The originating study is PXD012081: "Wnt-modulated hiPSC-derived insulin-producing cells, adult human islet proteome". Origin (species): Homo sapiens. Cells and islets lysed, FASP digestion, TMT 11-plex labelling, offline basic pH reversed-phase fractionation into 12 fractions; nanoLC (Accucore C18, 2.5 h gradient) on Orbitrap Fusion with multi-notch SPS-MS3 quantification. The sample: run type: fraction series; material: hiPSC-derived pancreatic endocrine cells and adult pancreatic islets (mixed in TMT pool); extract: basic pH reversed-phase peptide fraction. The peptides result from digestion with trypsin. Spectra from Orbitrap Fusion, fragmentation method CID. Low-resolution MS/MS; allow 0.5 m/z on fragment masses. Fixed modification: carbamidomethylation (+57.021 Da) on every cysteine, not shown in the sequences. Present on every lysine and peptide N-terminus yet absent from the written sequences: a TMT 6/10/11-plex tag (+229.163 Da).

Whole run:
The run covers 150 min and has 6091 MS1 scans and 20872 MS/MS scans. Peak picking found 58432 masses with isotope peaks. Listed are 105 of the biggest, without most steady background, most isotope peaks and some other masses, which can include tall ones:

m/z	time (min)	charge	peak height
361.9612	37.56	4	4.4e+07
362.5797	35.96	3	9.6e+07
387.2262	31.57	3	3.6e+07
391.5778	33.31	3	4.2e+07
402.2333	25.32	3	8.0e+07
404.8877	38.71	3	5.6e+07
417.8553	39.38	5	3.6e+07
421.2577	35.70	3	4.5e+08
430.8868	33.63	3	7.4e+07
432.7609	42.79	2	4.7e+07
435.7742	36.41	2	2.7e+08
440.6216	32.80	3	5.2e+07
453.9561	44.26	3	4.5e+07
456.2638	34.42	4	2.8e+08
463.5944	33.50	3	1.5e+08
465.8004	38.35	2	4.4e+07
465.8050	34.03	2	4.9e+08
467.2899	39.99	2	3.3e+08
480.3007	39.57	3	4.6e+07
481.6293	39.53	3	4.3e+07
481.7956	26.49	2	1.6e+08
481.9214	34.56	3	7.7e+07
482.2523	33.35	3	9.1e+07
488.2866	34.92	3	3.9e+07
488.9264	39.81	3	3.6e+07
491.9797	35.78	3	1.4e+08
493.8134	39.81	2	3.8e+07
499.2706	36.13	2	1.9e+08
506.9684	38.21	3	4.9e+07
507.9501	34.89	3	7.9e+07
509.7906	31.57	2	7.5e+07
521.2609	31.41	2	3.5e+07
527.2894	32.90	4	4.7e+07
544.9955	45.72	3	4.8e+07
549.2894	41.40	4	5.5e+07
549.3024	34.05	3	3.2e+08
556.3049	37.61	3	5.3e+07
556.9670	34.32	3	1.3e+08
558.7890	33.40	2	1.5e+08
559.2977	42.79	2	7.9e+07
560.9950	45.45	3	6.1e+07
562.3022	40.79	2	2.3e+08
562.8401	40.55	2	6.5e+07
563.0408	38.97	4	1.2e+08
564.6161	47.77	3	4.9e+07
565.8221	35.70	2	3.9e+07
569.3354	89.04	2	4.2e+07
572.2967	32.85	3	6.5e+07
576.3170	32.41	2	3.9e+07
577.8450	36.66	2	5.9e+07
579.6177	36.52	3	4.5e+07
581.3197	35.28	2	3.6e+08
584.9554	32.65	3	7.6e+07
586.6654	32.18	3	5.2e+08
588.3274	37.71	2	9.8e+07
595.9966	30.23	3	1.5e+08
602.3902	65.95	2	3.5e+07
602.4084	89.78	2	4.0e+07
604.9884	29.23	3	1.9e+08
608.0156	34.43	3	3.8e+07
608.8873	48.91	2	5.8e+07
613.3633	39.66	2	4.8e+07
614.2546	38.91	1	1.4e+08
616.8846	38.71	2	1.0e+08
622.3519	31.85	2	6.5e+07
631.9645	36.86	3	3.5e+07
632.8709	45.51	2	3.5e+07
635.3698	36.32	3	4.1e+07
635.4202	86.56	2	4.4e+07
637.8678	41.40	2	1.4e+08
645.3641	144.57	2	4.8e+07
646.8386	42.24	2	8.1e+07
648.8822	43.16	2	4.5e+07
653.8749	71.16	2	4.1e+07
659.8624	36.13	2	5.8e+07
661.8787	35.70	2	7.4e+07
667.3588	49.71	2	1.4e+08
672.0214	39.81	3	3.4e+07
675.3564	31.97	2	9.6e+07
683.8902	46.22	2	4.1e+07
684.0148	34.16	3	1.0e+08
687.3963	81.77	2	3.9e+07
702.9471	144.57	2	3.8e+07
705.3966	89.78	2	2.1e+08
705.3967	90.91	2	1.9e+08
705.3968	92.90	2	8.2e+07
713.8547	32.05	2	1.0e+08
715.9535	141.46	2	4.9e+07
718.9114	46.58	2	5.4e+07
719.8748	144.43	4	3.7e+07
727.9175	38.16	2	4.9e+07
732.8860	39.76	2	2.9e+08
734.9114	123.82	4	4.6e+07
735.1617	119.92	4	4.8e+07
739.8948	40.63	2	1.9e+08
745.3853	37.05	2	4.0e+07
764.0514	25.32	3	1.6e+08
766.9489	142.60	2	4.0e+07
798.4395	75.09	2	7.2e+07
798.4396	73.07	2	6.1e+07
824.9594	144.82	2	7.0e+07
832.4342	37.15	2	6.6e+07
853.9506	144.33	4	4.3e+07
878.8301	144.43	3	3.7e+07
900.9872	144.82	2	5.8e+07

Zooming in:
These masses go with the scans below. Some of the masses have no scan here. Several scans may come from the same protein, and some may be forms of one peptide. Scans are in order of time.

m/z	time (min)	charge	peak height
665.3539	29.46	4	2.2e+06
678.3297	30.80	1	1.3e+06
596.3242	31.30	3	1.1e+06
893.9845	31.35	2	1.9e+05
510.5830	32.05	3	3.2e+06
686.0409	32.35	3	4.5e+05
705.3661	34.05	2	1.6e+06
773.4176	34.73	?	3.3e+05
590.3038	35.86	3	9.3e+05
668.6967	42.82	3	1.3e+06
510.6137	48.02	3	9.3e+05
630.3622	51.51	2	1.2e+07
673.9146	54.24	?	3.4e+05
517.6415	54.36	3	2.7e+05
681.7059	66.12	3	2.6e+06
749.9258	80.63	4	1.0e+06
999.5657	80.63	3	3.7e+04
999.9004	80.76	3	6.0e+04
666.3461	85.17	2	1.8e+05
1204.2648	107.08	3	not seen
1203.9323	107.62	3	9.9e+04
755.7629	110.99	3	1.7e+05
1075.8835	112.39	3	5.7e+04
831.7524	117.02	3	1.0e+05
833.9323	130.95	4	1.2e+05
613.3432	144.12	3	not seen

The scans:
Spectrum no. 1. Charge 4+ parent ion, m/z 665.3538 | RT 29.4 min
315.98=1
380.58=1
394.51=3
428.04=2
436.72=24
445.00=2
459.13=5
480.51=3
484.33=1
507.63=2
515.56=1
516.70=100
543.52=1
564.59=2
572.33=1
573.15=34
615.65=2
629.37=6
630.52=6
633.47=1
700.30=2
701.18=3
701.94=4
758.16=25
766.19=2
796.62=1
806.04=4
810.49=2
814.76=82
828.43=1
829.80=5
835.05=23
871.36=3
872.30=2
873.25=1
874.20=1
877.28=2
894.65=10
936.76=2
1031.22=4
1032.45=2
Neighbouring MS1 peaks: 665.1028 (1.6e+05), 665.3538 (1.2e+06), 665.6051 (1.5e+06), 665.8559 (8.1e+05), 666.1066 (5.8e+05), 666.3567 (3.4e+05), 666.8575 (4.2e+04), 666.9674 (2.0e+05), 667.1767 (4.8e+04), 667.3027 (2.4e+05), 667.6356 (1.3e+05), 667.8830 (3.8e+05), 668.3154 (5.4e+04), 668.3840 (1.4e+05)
Call: KAEEDPEAADSGEPQNKR
Match probability: 99%
Alternatives: none close
Ion assignments:
ion	m/z
b5++	516.70
y13++	814.76
y8++	573.15
b10++	758.16
y5++	436.72
b13++	894.65
b12++	829.80
b3++	394.51
y5+	871.36

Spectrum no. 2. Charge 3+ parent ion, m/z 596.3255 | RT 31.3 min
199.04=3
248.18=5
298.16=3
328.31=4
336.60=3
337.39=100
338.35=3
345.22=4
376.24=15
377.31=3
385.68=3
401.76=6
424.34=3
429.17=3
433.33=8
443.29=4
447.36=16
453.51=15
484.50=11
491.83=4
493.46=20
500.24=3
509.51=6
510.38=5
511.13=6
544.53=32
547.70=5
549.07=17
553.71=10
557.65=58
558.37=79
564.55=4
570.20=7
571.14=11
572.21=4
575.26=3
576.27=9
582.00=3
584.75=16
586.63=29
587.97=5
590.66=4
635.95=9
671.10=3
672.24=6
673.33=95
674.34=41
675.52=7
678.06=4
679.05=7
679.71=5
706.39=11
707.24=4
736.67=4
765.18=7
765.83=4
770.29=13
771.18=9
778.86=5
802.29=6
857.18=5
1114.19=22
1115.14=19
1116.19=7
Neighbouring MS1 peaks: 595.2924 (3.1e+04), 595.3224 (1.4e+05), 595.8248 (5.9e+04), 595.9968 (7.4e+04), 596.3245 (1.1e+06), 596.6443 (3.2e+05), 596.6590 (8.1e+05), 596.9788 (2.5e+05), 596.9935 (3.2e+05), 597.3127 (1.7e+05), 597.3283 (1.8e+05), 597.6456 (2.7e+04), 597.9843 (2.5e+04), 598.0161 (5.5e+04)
Call: AAATPESQEPQ[Deamidated]AK
Match probability: 98%
Alternatives: none close
Ion assignments:
ion	m/z
y4++	337.39
y4+	673.33
b9++	557.65
y4+ isotope	674.34
b4+	544.53
b8++	493.46
y2+	447.36
y1+	376.24
b6+	770.29
b12++	706.39
b8-H2O++	484.50
y3+	576.27
b6+ isotope	771.18
y5+	802.29
b3+	443.29
b6++	385.68
y1+ isotope	377.31

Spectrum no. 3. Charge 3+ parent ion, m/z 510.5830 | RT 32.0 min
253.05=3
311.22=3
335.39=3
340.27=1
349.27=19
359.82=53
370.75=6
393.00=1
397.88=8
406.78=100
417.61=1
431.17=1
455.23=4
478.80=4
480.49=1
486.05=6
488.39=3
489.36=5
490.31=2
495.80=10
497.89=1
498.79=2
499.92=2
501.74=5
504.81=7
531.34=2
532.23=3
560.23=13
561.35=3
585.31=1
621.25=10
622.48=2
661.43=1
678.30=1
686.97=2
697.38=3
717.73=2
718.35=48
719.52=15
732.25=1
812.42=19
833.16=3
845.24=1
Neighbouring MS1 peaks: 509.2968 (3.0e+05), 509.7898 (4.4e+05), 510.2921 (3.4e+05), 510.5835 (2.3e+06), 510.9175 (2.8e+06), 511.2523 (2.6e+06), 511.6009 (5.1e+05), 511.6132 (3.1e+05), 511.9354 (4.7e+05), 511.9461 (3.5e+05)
Call: NSEHDPPYWR
Match probability: 99%
Alternatives: none close
Ion assignments:
ion	m/z
b5++	406.78
y5++	359.82
y5+	718.35
b5+	812.42
b4++	349.27
y5+ isotope	719.52
b3+	560.23
y4+	621.25
b5-H2O++	397.88
b6++	455.23
y4++	311.22
b3+ isotope	561.35
b4+	697.38
a3+	532.23

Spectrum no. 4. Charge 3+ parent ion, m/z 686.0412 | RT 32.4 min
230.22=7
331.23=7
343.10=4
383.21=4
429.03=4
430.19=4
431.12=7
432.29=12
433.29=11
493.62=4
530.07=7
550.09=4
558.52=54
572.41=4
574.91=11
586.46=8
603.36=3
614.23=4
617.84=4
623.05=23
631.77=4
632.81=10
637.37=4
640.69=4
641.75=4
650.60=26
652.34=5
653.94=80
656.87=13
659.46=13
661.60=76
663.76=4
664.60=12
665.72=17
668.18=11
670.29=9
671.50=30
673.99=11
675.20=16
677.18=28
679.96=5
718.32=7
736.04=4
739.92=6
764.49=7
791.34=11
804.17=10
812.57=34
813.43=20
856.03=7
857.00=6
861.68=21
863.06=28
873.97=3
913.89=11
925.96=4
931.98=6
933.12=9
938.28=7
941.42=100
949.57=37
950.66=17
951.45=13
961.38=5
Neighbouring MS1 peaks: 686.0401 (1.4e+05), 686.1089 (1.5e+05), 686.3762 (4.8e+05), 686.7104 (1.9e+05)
Call: TTPGPEEGPSQKVDR
Match probability: 99%
Alternatives: none close
Ion assignments:
ion	m/z
b7+ or b14++	941.42
y8++	558.52
b6+	812.57
y9++	623.05
b6+ isotope	813.43
b2+	432.29
y13-H2O++	804.17
b4+	586.46
y12++	764.49
y7++	530.07
b1+	331.23
y11++	736.04

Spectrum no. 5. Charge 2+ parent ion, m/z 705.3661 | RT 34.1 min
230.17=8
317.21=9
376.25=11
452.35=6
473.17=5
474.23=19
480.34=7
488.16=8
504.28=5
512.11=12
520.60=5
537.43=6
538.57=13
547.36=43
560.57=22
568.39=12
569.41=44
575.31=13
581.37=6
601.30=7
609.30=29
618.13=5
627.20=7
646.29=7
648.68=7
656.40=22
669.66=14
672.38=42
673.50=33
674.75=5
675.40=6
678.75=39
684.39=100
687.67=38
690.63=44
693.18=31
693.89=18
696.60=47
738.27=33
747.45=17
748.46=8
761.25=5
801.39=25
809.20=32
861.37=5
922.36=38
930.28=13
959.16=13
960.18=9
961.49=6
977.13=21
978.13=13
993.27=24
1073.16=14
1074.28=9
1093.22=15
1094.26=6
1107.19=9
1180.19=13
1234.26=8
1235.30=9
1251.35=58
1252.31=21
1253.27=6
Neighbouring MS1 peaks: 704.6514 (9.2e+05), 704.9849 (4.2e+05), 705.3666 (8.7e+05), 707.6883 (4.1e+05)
Call: SYEEALANQR
Match probability: 99%
Alternatives: none close
Ion assignments:
ion	m/z
prec-H2O++	696.60
y9++	547.36
y6+	672.38
b6+	922.36
b4+	738.27
b5+	809.20
b3+	609.30
y7+	801.39
b7+	993.27
y9+	1093.22
y8+	930.28
b1+	317.21
b9+	1235.30
y4+	488.16
b2+	480.34
y5+	601.30
a2+	452.35
y9+ isotope	1094.26
a3+	581.37

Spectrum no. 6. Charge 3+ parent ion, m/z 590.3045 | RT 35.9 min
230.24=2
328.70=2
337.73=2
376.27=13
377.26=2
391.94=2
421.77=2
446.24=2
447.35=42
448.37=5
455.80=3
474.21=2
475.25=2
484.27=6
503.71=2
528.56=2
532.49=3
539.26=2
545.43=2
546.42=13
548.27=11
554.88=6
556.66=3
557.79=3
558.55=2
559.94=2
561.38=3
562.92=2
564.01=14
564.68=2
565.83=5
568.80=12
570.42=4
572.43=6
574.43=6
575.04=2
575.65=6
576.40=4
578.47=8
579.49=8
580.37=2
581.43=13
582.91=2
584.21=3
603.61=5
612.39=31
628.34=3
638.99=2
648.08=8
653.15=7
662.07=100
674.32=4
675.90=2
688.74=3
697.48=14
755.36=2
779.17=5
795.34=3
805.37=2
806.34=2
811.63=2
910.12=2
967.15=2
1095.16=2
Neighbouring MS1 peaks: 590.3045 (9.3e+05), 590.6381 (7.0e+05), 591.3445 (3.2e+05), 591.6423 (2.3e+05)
Call: EGDTM[Oxidation]MGQQVAK
Match probability: 55%
Alternatives: EGDTMM[Oxidation]GQQVAK (confidence 45%)
Ion assignments under the best match:
ion	m/z
b10++	662.07
y2+	447.35
b9++	612.39
b11++	697.48
y3+	546.42
y1+	376.27
b8++	548.27
b7++	484.27
y2+ isotope	448.37
b6++	455.80
b7-H2O++	475.25
y1+ isotope	377.26

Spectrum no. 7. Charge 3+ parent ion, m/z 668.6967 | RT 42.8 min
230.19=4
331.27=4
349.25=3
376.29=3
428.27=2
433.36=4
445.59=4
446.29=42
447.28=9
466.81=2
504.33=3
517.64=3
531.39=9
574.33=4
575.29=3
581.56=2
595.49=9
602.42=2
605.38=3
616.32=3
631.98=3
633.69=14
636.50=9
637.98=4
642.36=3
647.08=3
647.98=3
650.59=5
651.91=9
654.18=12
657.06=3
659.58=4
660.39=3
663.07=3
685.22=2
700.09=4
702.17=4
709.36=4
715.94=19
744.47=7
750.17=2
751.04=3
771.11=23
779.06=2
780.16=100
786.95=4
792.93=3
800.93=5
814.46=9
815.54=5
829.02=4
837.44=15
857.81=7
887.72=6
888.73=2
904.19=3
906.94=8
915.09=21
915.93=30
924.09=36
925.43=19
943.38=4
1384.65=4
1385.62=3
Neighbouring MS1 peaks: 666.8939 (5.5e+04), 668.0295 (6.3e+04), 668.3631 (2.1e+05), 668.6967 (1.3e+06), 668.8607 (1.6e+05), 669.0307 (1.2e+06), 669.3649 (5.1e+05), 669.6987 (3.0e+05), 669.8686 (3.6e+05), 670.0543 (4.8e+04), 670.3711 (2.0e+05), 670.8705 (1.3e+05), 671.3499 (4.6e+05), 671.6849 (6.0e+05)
Call: TN[Deamidated]EKEQLQGLNDR
Match probability: 98%
Alternatives: none close
Ion assignments:
ion	m/z
y11++	780.16
b2+	446.29
b12++	915.93
y11-H2O++	771.11
y8-H2O+	925.43
y12++	837.44
b6++	595.49
b2+ isotope	447.28
b5++	531.39
b7++	651.91
b9++	744.47
b10++	800.93
b1+	331.27
y8+	943.38
y5+	574.33
b2-H2O+	428.27

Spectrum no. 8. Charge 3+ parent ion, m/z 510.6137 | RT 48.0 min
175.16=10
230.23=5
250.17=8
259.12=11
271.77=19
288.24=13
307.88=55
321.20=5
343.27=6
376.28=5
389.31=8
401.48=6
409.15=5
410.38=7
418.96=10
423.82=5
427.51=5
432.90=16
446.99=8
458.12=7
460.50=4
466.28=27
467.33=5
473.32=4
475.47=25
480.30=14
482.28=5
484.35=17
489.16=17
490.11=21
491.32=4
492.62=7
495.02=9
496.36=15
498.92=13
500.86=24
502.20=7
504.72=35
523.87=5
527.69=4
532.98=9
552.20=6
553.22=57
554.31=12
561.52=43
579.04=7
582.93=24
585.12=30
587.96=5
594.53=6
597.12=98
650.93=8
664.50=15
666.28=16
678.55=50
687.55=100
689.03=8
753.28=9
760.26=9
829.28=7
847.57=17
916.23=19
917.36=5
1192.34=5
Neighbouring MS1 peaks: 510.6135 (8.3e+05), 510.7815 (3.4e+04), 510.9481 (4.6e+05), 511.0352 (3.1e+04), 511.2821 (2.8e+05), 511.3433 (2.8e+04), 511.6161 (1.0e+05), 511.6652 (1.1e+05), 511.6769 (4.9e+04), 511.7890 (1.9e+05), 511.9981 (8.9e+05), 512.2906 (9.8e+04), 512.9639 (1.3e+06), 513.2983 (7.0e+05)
Call: IRDYSLSGAYR
Match probability: 99%
Alternatives: none close
Ion assignments:
ion	m/z
b9++	597.12
y5+	553.22
b3++	307.88
b10++	678.55
b8++	561.52
prec-H2O+++	504.72
y4+	466.28
y8+	916.23
b6++	489.16
y6+	666.28
b5++	432.90
b6-H2O++	480.30
y5+ isotope	554.31
y1+	175.16
y7+	753.28
b7++	532.98
b4-NH3+	760.26
b2++	250.17
b4++	389.31
b8-H2O++	552.20
b1+	343.27
y10++	594.53
b2-NH3+	482.28
b7-H2O++	523.87
y4+ isotope	467.33
y8+ isotope	917.36
b5-H2O++	423.82
y3+	409.15

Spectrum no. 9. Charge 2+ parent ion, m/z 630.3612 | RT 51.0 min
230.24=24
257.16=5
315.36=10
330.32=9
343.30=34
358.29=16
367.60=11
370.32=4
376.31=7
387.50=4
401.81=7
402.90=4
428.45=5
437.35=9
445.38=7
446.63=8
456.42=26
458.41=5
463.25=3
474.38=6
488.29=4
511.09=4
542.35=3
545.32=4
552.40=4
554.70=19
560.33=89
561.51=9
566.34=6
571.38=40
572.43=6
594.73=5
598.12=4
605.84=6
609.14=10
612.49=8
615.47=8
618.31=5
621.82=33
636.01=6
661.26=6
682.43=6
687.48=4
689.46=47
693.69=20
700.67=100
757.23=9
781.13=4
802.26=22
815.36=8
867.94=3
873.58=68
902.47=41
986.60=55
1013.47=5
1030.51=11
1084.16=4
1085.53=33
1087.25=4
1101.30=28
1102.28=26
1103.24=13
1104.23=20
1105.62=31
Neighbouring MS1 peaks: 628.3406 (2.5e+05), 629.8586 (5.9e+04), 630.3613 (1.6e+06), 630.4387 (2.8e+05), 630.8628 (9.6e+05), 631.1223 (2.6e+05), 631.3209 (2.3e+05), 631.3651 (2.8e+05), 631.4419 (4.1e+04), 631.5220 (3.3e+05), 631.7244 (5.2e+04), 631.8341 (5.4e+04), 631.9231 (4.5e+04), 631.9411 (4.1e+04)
Call: QSDELALVR
Match probability: 99%
Alternatives: none close
Ion assignments:
ion	m/z
y6+	700.67
b3+	560.33
b6+	873.58
b7+	986.60
b4+	689.46
y8+	902.47
y5+	571.38
prec-H2O++	621.82
b8+	1085.53
b5+	802.26
b1+	358.29
b3+ isotope	561.51
a1+	330.32
y7+	815.36
b2+	445.38
y6-H2O+	682.43
y5+ isotope	572.43
y4+	458.41
y2-NH3+	257.16
b2-NH3+	428.45
y3-NH3+	370.32
y3+	387.50
b3-H2O+	542.35

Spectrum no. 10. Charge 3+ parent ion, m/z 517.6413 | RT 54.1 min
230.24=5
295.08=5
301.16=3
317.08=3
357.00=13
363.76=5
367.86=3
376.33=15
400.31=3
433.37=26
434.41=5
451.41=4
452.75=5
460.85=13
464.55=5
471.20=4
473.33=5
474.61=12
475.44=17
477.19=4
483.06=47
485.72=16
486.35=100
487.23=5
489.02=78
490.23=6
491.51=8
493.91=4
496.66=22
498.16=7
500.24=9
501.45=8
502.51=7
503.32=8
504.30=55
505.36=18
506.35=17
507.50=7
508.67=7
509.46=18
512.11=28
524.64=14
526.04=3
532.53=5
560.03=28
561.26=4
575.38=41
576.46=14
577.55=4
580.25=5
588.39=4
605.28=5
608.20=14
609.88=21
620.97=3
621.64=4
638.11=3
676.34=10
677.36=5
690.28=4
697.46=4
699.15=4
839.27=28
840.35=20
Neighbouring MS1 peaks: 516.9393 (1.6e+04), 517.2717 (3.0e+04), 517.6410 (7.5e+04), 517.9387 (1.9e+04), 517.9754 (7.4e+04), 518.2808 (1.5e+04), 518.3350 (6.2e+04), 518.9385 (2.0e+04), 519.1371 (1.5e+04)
Call: YIVAYHAAGK
Match probability: 99%
Alternatives: none close
Ion assignments:
ion	m/z
y3-H2O+	486.35
b6++	489.02
y3+	504.30
y4+	575.38
b8++	560.03
y2+	433.37
y3+ isotope	505.36
y1+	376.33
b7++	524.64
y4+ isotope	576.46
y5++	357.00
b4+	676.34
y2+ isotope	434.41
b4+ isotope	677.36
y3-H2O+ isotope	487.23

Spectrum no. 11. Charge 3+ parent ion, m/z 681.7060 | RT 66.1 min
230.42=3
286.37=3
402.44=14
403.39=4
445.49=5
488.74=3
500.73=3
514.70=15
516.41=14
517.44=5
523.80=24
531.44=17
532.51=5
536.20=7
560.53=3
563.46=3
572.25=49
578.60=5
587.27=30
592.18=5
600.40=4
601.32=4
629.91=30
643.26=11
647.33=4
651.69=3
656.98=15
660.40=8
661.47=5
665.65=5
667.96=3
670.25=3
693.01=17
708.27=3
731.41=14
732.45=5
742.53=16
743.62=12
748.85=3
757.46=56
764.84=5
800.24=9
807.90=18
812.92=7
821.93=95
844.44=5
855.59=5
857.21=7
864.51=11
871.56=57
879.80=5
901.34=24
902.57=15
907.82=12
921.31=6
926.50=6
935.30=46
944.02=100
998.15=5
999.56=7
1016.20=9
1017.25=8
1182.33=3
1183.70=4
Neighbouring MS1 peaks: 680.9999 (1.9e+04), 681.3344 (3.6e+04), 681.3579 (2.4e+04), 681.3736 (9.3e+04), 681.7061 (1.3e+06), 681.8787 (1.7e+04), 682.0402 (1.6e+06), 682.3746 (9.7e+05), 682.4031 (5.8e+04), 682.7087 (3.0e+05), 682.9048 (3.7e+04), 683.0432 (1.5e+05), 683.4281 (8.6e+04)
Call: SQALLERDGLAEEVQR
Match probability: 99%
Alternatives: none close
Ion assignments:
ion	m/z
b13++	821.93
b6+	871.56
b8++	572.25
b15++	935.30
y10++	587.27
y8+	901.34
y4+	531.44
b5+	742.53
b10++	656.98
b7++	514.70
y3+	402.44
b3+	516.41
y6+	731.41
y5-NH3+ or y11-NH3++	643.26
y14++	800.24
y5+	660.40
b2+	445.49
y4+ isotope	532.51
y7+	844.44
b3+ isotope	517.44
y6+ isotope	732.45
y3+ isotope	403.39
b9++	600.40

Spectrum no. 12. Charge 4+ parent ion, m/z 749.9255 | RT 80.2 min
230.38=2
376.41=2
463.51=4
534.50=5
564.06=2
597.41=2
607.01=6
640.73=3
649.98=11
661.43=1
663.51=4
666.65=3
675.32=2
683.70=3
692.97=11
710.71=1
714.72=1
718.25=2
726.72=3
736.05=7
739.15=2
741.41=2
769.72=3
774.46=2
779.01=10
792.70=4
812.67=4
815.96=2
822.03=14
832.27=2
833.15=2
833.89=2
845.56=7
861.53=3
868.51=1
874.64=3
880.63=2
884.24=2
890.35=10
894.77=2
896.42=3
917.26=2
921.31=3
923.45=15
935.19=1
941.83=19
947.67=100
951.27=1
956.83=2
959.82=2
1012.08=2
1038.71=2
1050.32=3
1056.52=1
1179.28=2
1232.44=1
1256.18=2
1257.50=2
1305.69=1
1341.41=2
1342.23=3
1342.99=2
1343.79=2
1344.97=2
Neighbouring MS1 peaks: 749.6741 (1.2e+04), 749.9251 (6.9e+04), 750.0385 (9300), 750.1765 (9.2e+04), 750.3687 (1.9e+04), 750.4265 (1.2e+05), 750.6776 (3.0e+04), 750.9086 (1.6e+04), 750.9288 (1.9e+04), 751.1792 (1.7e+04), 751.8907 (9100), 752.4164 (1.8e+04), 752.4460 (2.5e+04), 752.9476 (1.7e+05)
Call: VSSTGLSLKKEEEEEEASK
Match probability: 99%
Alternatives: none close
Ion assignments:
ion	m/z
b16+++	822.03
b12+++	649.98
b13+++	692.97
y18+++	890.35
b15+++	779.01
b11+++	607.01
y3+	534.50
y4+	663.51
y2+	463.51
b7+	861.53
b9++	666.65
y11+++	675.32

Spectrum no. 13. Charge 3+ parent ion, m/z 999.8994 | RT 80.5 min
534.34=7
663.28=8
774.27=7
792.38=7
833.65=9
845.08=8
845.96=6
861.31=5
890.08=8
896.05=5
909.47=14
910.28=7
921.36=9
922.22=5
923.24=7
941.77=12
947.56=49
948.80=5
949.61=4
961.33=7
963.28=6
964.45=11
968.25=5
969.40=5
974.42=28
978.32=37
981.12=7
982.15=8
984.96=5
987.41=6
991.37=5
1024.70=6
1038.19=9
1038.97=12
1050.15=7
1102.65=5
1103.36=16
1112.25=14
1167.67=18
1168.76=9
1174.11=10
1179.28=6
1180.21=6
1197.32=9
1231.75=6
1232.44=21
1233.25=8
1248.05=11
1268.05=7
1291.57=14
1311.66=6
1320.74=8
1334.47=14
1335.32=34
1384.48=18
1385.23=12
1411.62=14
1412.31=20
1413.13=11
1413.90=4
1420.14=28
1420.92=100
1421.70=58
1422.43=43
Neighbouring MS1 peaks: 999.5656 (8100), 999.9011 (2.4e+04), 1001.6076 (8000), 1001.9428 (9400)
Call: VSSTGLSLKKEEEEEEASK with an M+1 precursor
Match probability: 99%
Alternatives: none close
Ion assignments:
ion	m/z
b12++ or b8+	974.42
b16++	1232.44
b15++	1167.67
b14++ or y13-H2O++	1103.36
y13++	1112.25
b11++	909.47
y17++ or y9-NH3+	1291.57
b13++	1038.97
y16++	1248.05
y6+	921.36
y10++	833.65
y15++	1197.32
b10++	845.08
y4+	663.28
y5+	792.38
y3+	534.34
y6+ isotope	922.22

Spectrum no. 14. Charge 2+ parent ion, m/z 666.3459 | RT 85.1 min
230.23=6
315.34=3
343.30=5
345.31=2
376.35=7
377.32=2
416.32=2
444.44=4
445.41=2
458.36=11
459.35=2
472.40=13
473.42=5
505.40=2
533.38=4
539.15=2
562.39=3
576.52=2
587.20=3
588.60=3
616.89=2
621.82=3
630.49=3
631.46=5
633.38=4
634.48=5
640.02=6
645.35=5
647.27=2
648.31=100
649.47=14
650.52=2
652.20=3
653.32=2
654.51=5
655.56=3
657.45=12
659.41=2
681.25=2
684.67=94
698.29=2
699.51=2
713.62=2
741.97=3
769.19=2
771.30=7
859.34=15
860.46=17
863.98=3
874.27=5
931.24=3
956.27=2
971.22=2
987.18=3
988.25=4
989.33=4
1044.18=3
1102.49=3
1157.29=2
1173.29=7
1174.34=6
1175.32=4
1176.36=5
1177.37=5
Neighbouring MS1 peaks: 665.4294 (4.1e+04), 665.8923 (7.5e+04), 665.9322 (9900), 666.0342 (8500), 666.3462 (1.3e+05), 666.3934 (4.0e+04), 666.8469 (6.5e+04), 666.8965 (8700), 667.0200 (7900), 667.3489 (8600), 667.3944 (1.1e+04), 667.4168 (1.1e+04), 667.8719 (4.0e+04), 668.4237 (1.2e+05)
Call: DGMDPEGLLR
Match probability: 99%
Alternatives: none close
Ion assignments:
ion	m/z
b4+	648.31
y6+	684.67
b4+ isotope	649.47
prec-H2O++	657.45
y4+	458.36
b6+	874.27
b3+	533.38
b1+	345.31
y4+ isotope	459.35

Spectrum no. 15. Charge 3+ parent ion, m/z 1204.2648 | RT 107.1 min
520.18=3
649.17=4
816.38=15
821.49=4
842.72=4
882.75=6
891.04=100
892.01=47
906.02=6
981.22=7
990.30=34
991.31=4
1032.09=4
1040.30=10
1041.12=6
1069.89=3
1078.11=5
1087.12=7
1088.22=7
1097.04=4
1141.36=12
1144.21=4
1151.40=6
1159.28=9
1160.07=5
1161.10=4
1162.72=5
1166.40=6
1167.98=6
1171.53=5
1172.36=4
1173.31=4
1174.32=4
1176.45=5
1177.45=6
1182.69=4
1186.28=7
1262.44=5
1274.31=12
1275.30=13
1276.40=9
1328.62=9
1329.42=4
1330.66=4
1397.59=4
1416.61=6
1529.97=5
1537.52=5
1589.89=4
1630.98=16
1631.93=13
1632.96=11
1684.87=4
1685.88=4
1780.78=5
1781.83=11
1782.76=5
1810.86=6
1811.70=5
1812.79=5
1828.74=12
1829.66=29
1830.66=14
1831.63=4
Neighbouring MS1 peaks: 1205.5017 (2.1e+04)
Call: APVSSTESVIQSNTPTPPPSQPLNETAEEESR with an M+2 precursor
Match probability: 40%
Alternatives: APVSSTESVIQSNTPTPPPSQPLN[Deamidated]ETAEEESR with an M+1 precursor (confidence 40%)
Ion assignments under the best match:
ion	m/z
y16++	891.04
y18++	990.30
b16+	1828.74
y21++	1141.36
y11+	1274.31
y19++	1040.30
b11+	1328.62
y10-H2O+ or b21-H2O++	1159.28
b16-H2O+	1810.86
b21++	1167.98
y10+	1177.45
b16-H2O+ isotope	1811.70
y16+	1780.78
y5+	649.17
b12-H2O+	1397.59
y4+	520.18

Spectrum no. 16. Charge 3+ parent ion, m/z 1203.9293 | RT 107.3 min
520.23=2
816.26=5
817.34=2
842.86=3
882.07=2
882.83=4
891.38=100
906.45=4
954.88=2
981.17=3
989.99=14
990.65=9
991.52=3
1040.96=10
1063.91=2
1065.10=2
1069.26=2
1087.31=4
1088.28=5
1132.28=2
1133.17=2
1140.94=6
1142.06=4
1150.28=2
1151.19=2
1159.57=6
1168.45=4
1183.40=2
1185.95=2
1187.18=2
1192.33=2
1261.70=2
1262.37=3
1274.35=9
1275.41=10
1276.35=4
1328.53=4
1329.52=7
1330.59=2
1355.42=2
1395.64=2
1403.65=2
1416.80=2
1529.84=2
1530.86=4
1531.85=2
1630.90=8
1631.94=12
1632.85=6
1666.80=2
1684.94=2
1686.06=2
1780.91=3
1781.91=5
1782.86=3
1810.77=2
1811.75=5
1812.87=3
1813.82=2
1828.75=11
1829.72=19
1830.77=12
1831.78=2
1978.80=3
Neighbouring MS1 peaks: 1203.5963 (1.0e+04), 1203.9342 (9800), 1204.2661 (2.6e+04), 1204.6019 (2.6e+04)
Call: APVSSTESVIQSNTPTPPPSQPLN[Deamidated]ETAEEESR
Match probability: 65%
Alternatives: APVSSTESVIQSNTPTPPPSQ[Deamidated]PLNETAEEESR (confidence 15%)
Ion assignments under the best match:
ion	m/z
y16++	891.38
y18++	989.99
b16+	1828.75
y19++	1040.96
y11+	1275.41
b14+	1630.90
y16+	1781.91
b16-NH3+	1811.75
b9+	1087.31
b11+	1328.53
y11+ isotope	1276.35
y15++	842.86
y16+ isotope	1782.86
b16-NH3+ isotope	1812.87
b13+	1529.84
y12+	1403.65

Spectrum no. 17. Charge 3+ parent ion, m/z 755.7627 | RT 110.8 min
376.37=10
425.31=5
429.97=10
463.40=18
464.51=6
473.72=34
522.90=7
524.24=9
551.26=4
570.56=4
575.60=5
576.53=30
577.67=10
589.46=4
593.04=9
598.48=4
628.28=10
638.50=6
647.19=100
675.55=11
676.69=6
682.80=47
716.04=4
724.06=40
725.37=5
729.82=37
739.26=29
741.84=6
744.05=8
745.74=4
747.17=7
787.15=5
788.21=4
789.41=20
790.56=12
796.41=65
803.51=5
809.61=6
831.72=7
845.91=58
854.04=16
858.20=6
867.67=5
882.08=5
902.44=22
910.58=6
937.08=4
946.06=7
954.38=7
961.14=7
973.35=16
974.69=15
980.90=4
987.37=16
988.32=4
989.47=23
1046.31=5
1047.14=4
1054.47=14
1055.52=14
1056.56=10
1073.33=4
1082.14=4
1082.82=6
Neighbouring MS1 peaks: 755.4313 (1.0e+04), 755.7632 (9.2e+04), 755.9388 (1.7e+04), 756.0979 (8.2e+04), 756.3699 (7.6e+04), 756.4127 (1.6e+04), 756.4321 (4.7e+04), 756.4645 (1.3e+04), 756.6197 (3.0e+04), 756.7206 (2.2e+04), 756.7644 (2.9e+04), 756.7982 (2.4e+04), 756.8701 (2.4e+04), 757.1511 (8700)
Call: ENKDTMDAINVLSK
Match probability: 99%
Alternatives: none close
Ion assignments:
ion	m/z
b7++	647.19
b10++	796.41
b11++	845.91
b8++	682.80
b4++	473.72
y3+	576.53
b9++	739.26
b12++ or y6+	902.44
y5+	789.41
y2+	463.40
y5+ isotope	790.56
y4+	675.55
y3+ isotope	577.67
y1+	376.37
b5++	524.24
y4+ isotope	676.69
y2+ isotope	464.51

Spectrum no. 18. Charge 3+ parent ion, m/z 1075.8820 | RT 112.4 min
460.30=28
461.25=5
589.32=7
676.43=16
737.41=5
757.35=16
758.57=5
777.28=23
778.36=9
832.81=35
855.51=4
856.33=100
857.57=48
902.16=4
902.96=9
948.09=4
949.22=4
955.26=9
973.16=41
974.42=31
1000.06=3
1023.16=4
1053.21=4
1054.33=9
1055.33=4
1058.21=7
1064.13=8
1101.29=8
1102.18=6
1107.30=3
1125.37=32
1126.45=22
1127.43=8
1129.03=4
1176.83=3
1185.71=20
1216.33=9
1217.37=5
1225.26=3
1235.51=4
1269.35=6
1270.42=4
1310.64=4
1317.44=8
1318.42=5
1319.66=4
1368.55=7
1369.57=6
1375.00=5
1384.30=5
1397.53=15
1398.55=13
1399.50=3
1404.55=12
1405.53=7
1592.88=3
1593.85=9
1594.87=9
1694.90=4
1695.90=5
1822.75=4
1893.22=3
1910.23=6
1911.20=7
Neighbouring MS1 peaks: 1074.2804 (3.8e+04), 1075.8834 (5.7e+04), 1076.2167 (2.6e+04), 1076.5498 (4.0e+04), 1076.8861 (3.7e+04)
Call: TPETVVPTAPELQASASTDQPVTSEPTSR
Match probability: 99%
Alternatives: none close
Ion assignments:
ion	m/z
b6+	856.33
y9+	973.16
b14++	832.81
b9+	1125.37
y4+	460.30
y7+	777.28
b9+ isotope	1126.45
y23++	1185.71
b11++ or y6+	676.43
b5+	757.35
y13+	1404.55
b8+	1054.33
y11+	1216.33
y9-H2O+ or b17++	955.26
b16-H2O++ or b16-NH3++	902.96
y7+ isotope	778.36
y10+	1101.29
y12+	1317.44
y13+ isotope	1405.53
y5+	589.32
y10+ isotope	1102.18
y11+ isotope	1217.37
y12+ isotope	1318.42
y4+ isotope	461.25
b8+ isotope	1055.33
b13+	1592.88
b22++	1225.26

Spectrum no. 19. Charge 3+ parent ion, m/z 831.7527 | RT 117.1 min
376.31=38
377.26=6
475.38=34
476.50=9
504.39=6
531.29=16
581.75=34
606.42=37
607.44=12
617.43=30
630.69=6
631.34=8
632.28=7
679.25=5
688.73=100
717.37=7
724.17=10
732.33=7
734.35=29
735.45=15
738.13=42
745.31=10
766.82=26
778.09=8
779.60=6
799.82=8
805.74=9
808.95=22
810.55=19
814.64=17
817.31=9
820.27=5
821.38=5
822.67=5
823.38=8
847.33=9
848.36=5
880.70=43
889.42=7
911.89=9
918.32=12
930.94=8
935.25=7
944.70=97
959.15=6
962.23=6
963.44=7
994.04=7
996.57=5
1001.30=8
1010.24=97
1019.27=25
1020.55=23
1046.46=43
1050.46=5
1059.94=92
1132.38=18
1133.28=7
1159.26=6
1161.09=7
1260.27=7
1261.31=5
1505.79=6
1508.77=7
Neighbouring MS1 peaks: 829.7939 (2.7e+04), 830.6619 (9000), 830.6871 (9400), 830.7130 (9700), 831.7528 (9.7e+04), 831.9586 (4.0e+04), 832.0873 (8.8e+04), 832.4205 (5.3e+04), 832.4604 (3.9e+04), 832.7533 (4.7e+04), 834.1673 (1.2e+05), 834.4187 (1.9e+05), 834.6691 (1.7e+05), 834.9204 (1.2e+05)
Call: HSNEFDSDVDVGDLQMVK
Match probability: 99%
Alternatives: none close
Ion assignments:
ion	m/z
b10++	688.73
b15++	944.70
b16++	1010.24
b17++	1059.94
b7+	1046.46
b14++	880.70
b11++	738.13
y1+	376.31
y3+	606.42
b8++	581.75
y2+	475.38
y9++	617.43
y4+	734.35
b12++	766.82
y16++	1020.55
y4+ isotope	735.45
y3+ isotope	607.44
y11++	724.17
y2+ isotope	476.50
b16-H2O++ or b16-NH3++	1001.30
y15++	963.44
y4-NH3+	717.37
y1+ isotope	377.26
b9++	630.69
b17-H2O++	1050.46

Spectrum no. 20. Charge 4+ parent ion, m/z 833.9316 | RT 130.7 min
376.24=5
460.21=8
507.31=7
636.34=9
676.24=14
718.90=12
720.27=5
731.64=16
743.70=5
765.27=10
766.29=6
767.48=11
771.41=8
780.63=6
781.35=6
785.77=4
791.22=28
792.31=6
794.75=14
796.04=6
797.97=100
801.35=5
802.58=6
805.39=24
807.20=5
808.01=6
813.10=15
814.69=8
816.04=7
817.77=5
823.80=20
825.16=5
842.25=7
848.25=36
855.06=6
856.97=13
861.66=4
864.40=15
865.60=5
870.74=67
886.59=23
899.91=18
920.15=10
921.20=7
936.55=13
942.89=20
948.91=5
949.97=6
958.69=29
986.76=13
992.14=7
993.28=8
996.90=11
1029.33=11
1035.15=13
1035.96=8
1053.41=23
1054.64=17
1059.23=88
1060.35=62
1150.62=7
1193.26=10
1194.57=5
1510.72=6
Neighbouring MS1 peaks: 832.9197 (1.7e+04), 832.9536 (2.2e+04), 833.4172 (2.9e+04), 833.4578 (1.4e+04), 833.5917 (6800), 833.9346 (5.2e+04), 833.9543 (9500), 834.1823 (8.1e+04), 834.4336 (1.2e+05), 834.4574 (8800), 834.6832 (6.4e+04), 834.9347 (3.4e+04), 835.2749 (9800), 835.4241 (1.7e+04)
Call: DDTDDEIAKYDGKWEVEEMK
Match probability: 99%
Alternatives: none close
Ion assignments:
ion	m/z
b11++	870.74
y15+++	848.25
y18+++	958.69
b5+	791.22
y14+++	805.39
y16+++	886.59
b18+++	942.89
b15+++	823.80
b17+++	899.91
b9++	731.64
y5+	864.40
b10++	813.10
b4+	676.24
y11++	936.55
b16+++	856.97
b19+++	986.76
b13+++	718.90
y13+++	767.48
y19+++	996.90
b6+	920.15
y4+	765.27
y3+	636.34
y6+	993.28
b2+	460.21
y2+	507.31
b6+ isotope	921.20
y13++	1150.62
b5+ isotope	792.31
y4+ isotope	766.29
y10++	855.06
y1+	376.24

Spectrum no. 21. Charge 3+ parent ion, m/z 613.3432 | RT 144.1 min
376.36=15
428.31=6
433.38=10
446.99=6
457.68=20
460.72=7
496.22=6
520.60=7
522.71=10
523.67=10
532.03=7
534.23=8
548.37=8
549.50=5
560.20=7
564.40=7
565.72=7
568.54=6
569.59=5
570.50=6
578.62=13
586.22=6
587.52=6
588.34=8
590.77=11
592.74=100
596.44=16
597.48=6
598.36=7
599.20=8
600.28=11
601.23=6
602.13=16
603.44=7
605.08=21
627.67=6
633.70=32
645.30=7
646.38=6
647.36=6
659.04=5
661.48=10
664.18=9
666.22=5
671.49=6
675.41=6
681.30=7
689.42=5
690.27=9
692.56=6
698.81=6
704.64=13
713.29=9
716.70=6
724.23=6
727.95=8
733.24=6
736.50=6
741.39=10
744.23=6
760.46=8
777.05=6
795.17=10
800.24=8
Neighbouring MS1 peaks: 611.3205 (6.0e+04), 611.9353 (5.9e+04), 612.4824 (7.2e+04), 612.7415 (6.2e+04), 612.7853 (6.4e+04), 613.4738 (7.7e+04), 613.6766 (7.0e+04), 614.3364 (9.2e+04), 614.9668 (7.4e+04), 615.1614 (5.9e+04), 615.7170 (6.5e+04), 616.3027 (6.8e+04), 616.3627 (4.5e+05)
Call: none found

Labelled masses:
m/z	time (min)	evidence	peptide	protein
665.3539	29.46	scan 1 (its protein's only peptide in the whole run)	KAEEDPEAADSGEPQNKR	TERF2IP (rests on one peptide)
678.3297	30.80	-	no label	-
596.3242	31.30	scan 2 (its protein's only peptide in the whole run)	AAATPESQEPQ[Deamidated]AK	MARCKSL1 (rests on one peptide)
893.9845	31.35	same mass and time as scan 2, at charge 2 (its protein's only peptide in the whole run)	AAATPESQEPQ[Deamidated]AK	MARCKSL1 (rests on one peptide)
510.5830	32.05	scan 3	NSEHDPPYWR	MOGS
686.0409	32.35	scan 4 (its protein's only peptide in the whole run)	TTPGPEEGPSQKVDR	PRR14 (rests on one peptide)
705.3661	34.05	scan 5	SYEEALANQR	RRBP1
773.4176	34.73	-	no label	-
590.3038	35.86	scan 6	EGDTM[Oxidation]MGQQVAK (site uncertain)	PTGR1
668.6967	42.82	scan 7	TN[Deamidated]EKEQLQGLNDR	INA
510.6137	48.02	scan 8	IRDYSLSGAYR	PUS7
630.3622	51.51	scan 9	QSDELALVR	RRBP1
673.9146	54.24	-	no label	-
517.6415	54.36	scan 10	YIVAYHAAGK	PUS7
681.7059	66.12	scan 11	SQALLERDGLAEEVQR	INA
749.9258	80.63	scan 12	VSSTGLSLKKEEEEEEASK	INA
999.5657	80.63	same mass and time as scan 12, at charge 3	VSSTGLSLKKEEEEEEASK	INA
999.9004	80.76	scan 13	VSSTGLSLKKEEEEEEASK with an M+1 precursor	INA
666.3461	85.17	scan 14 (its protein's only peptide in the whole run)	DGMDPEGLLR	RGN (rests on one peptide)
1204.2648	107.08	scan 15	APVSSTESVIQSNTPTPPPSQPLNETAEEESR with an M+2 precursor (only a guess)	EML4, if the peptide is right
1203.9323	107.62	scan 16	APVSSTESVIQSNTPTPPPSQPLN[Deamidated]ETAEEESR (uncertain)	EML4, if the peptide is right
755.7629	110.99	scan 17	ENKDTMDAINVLSK	PUS7
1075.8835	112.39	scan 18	TPETVVPTAPELQASASTDQPVTSEPTSR	MDC1
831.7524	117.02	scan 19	HSNEFDSDVDVGDLQMVK	PNLIP
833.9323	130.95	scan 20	DDTDDEIAKYDGKWEVEEMK	CANX
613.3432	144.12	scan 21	no label	-

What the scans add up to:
- Scans 5 and 9: 2 peptides of Ribosome-binding protein 1 (RRBP1, Q9P2E9). These scans cover residues 37-46 and 1247-1255 of its 1410 residues.
- Scans 7, 11, 12 and 13: 3 peptides of Alpha-internexin (INA, Q16352). These scans cover residues 92-104, 162-177 and 439-457 of its 499 residues.
- Scans 8, 10 and 17: 3 peptides of Pseudouridylate synthase 7 homolog (PUS7, Q96PZ0). These scans cover residues 230-239, 265-278 and 565-575 of its 661 residues.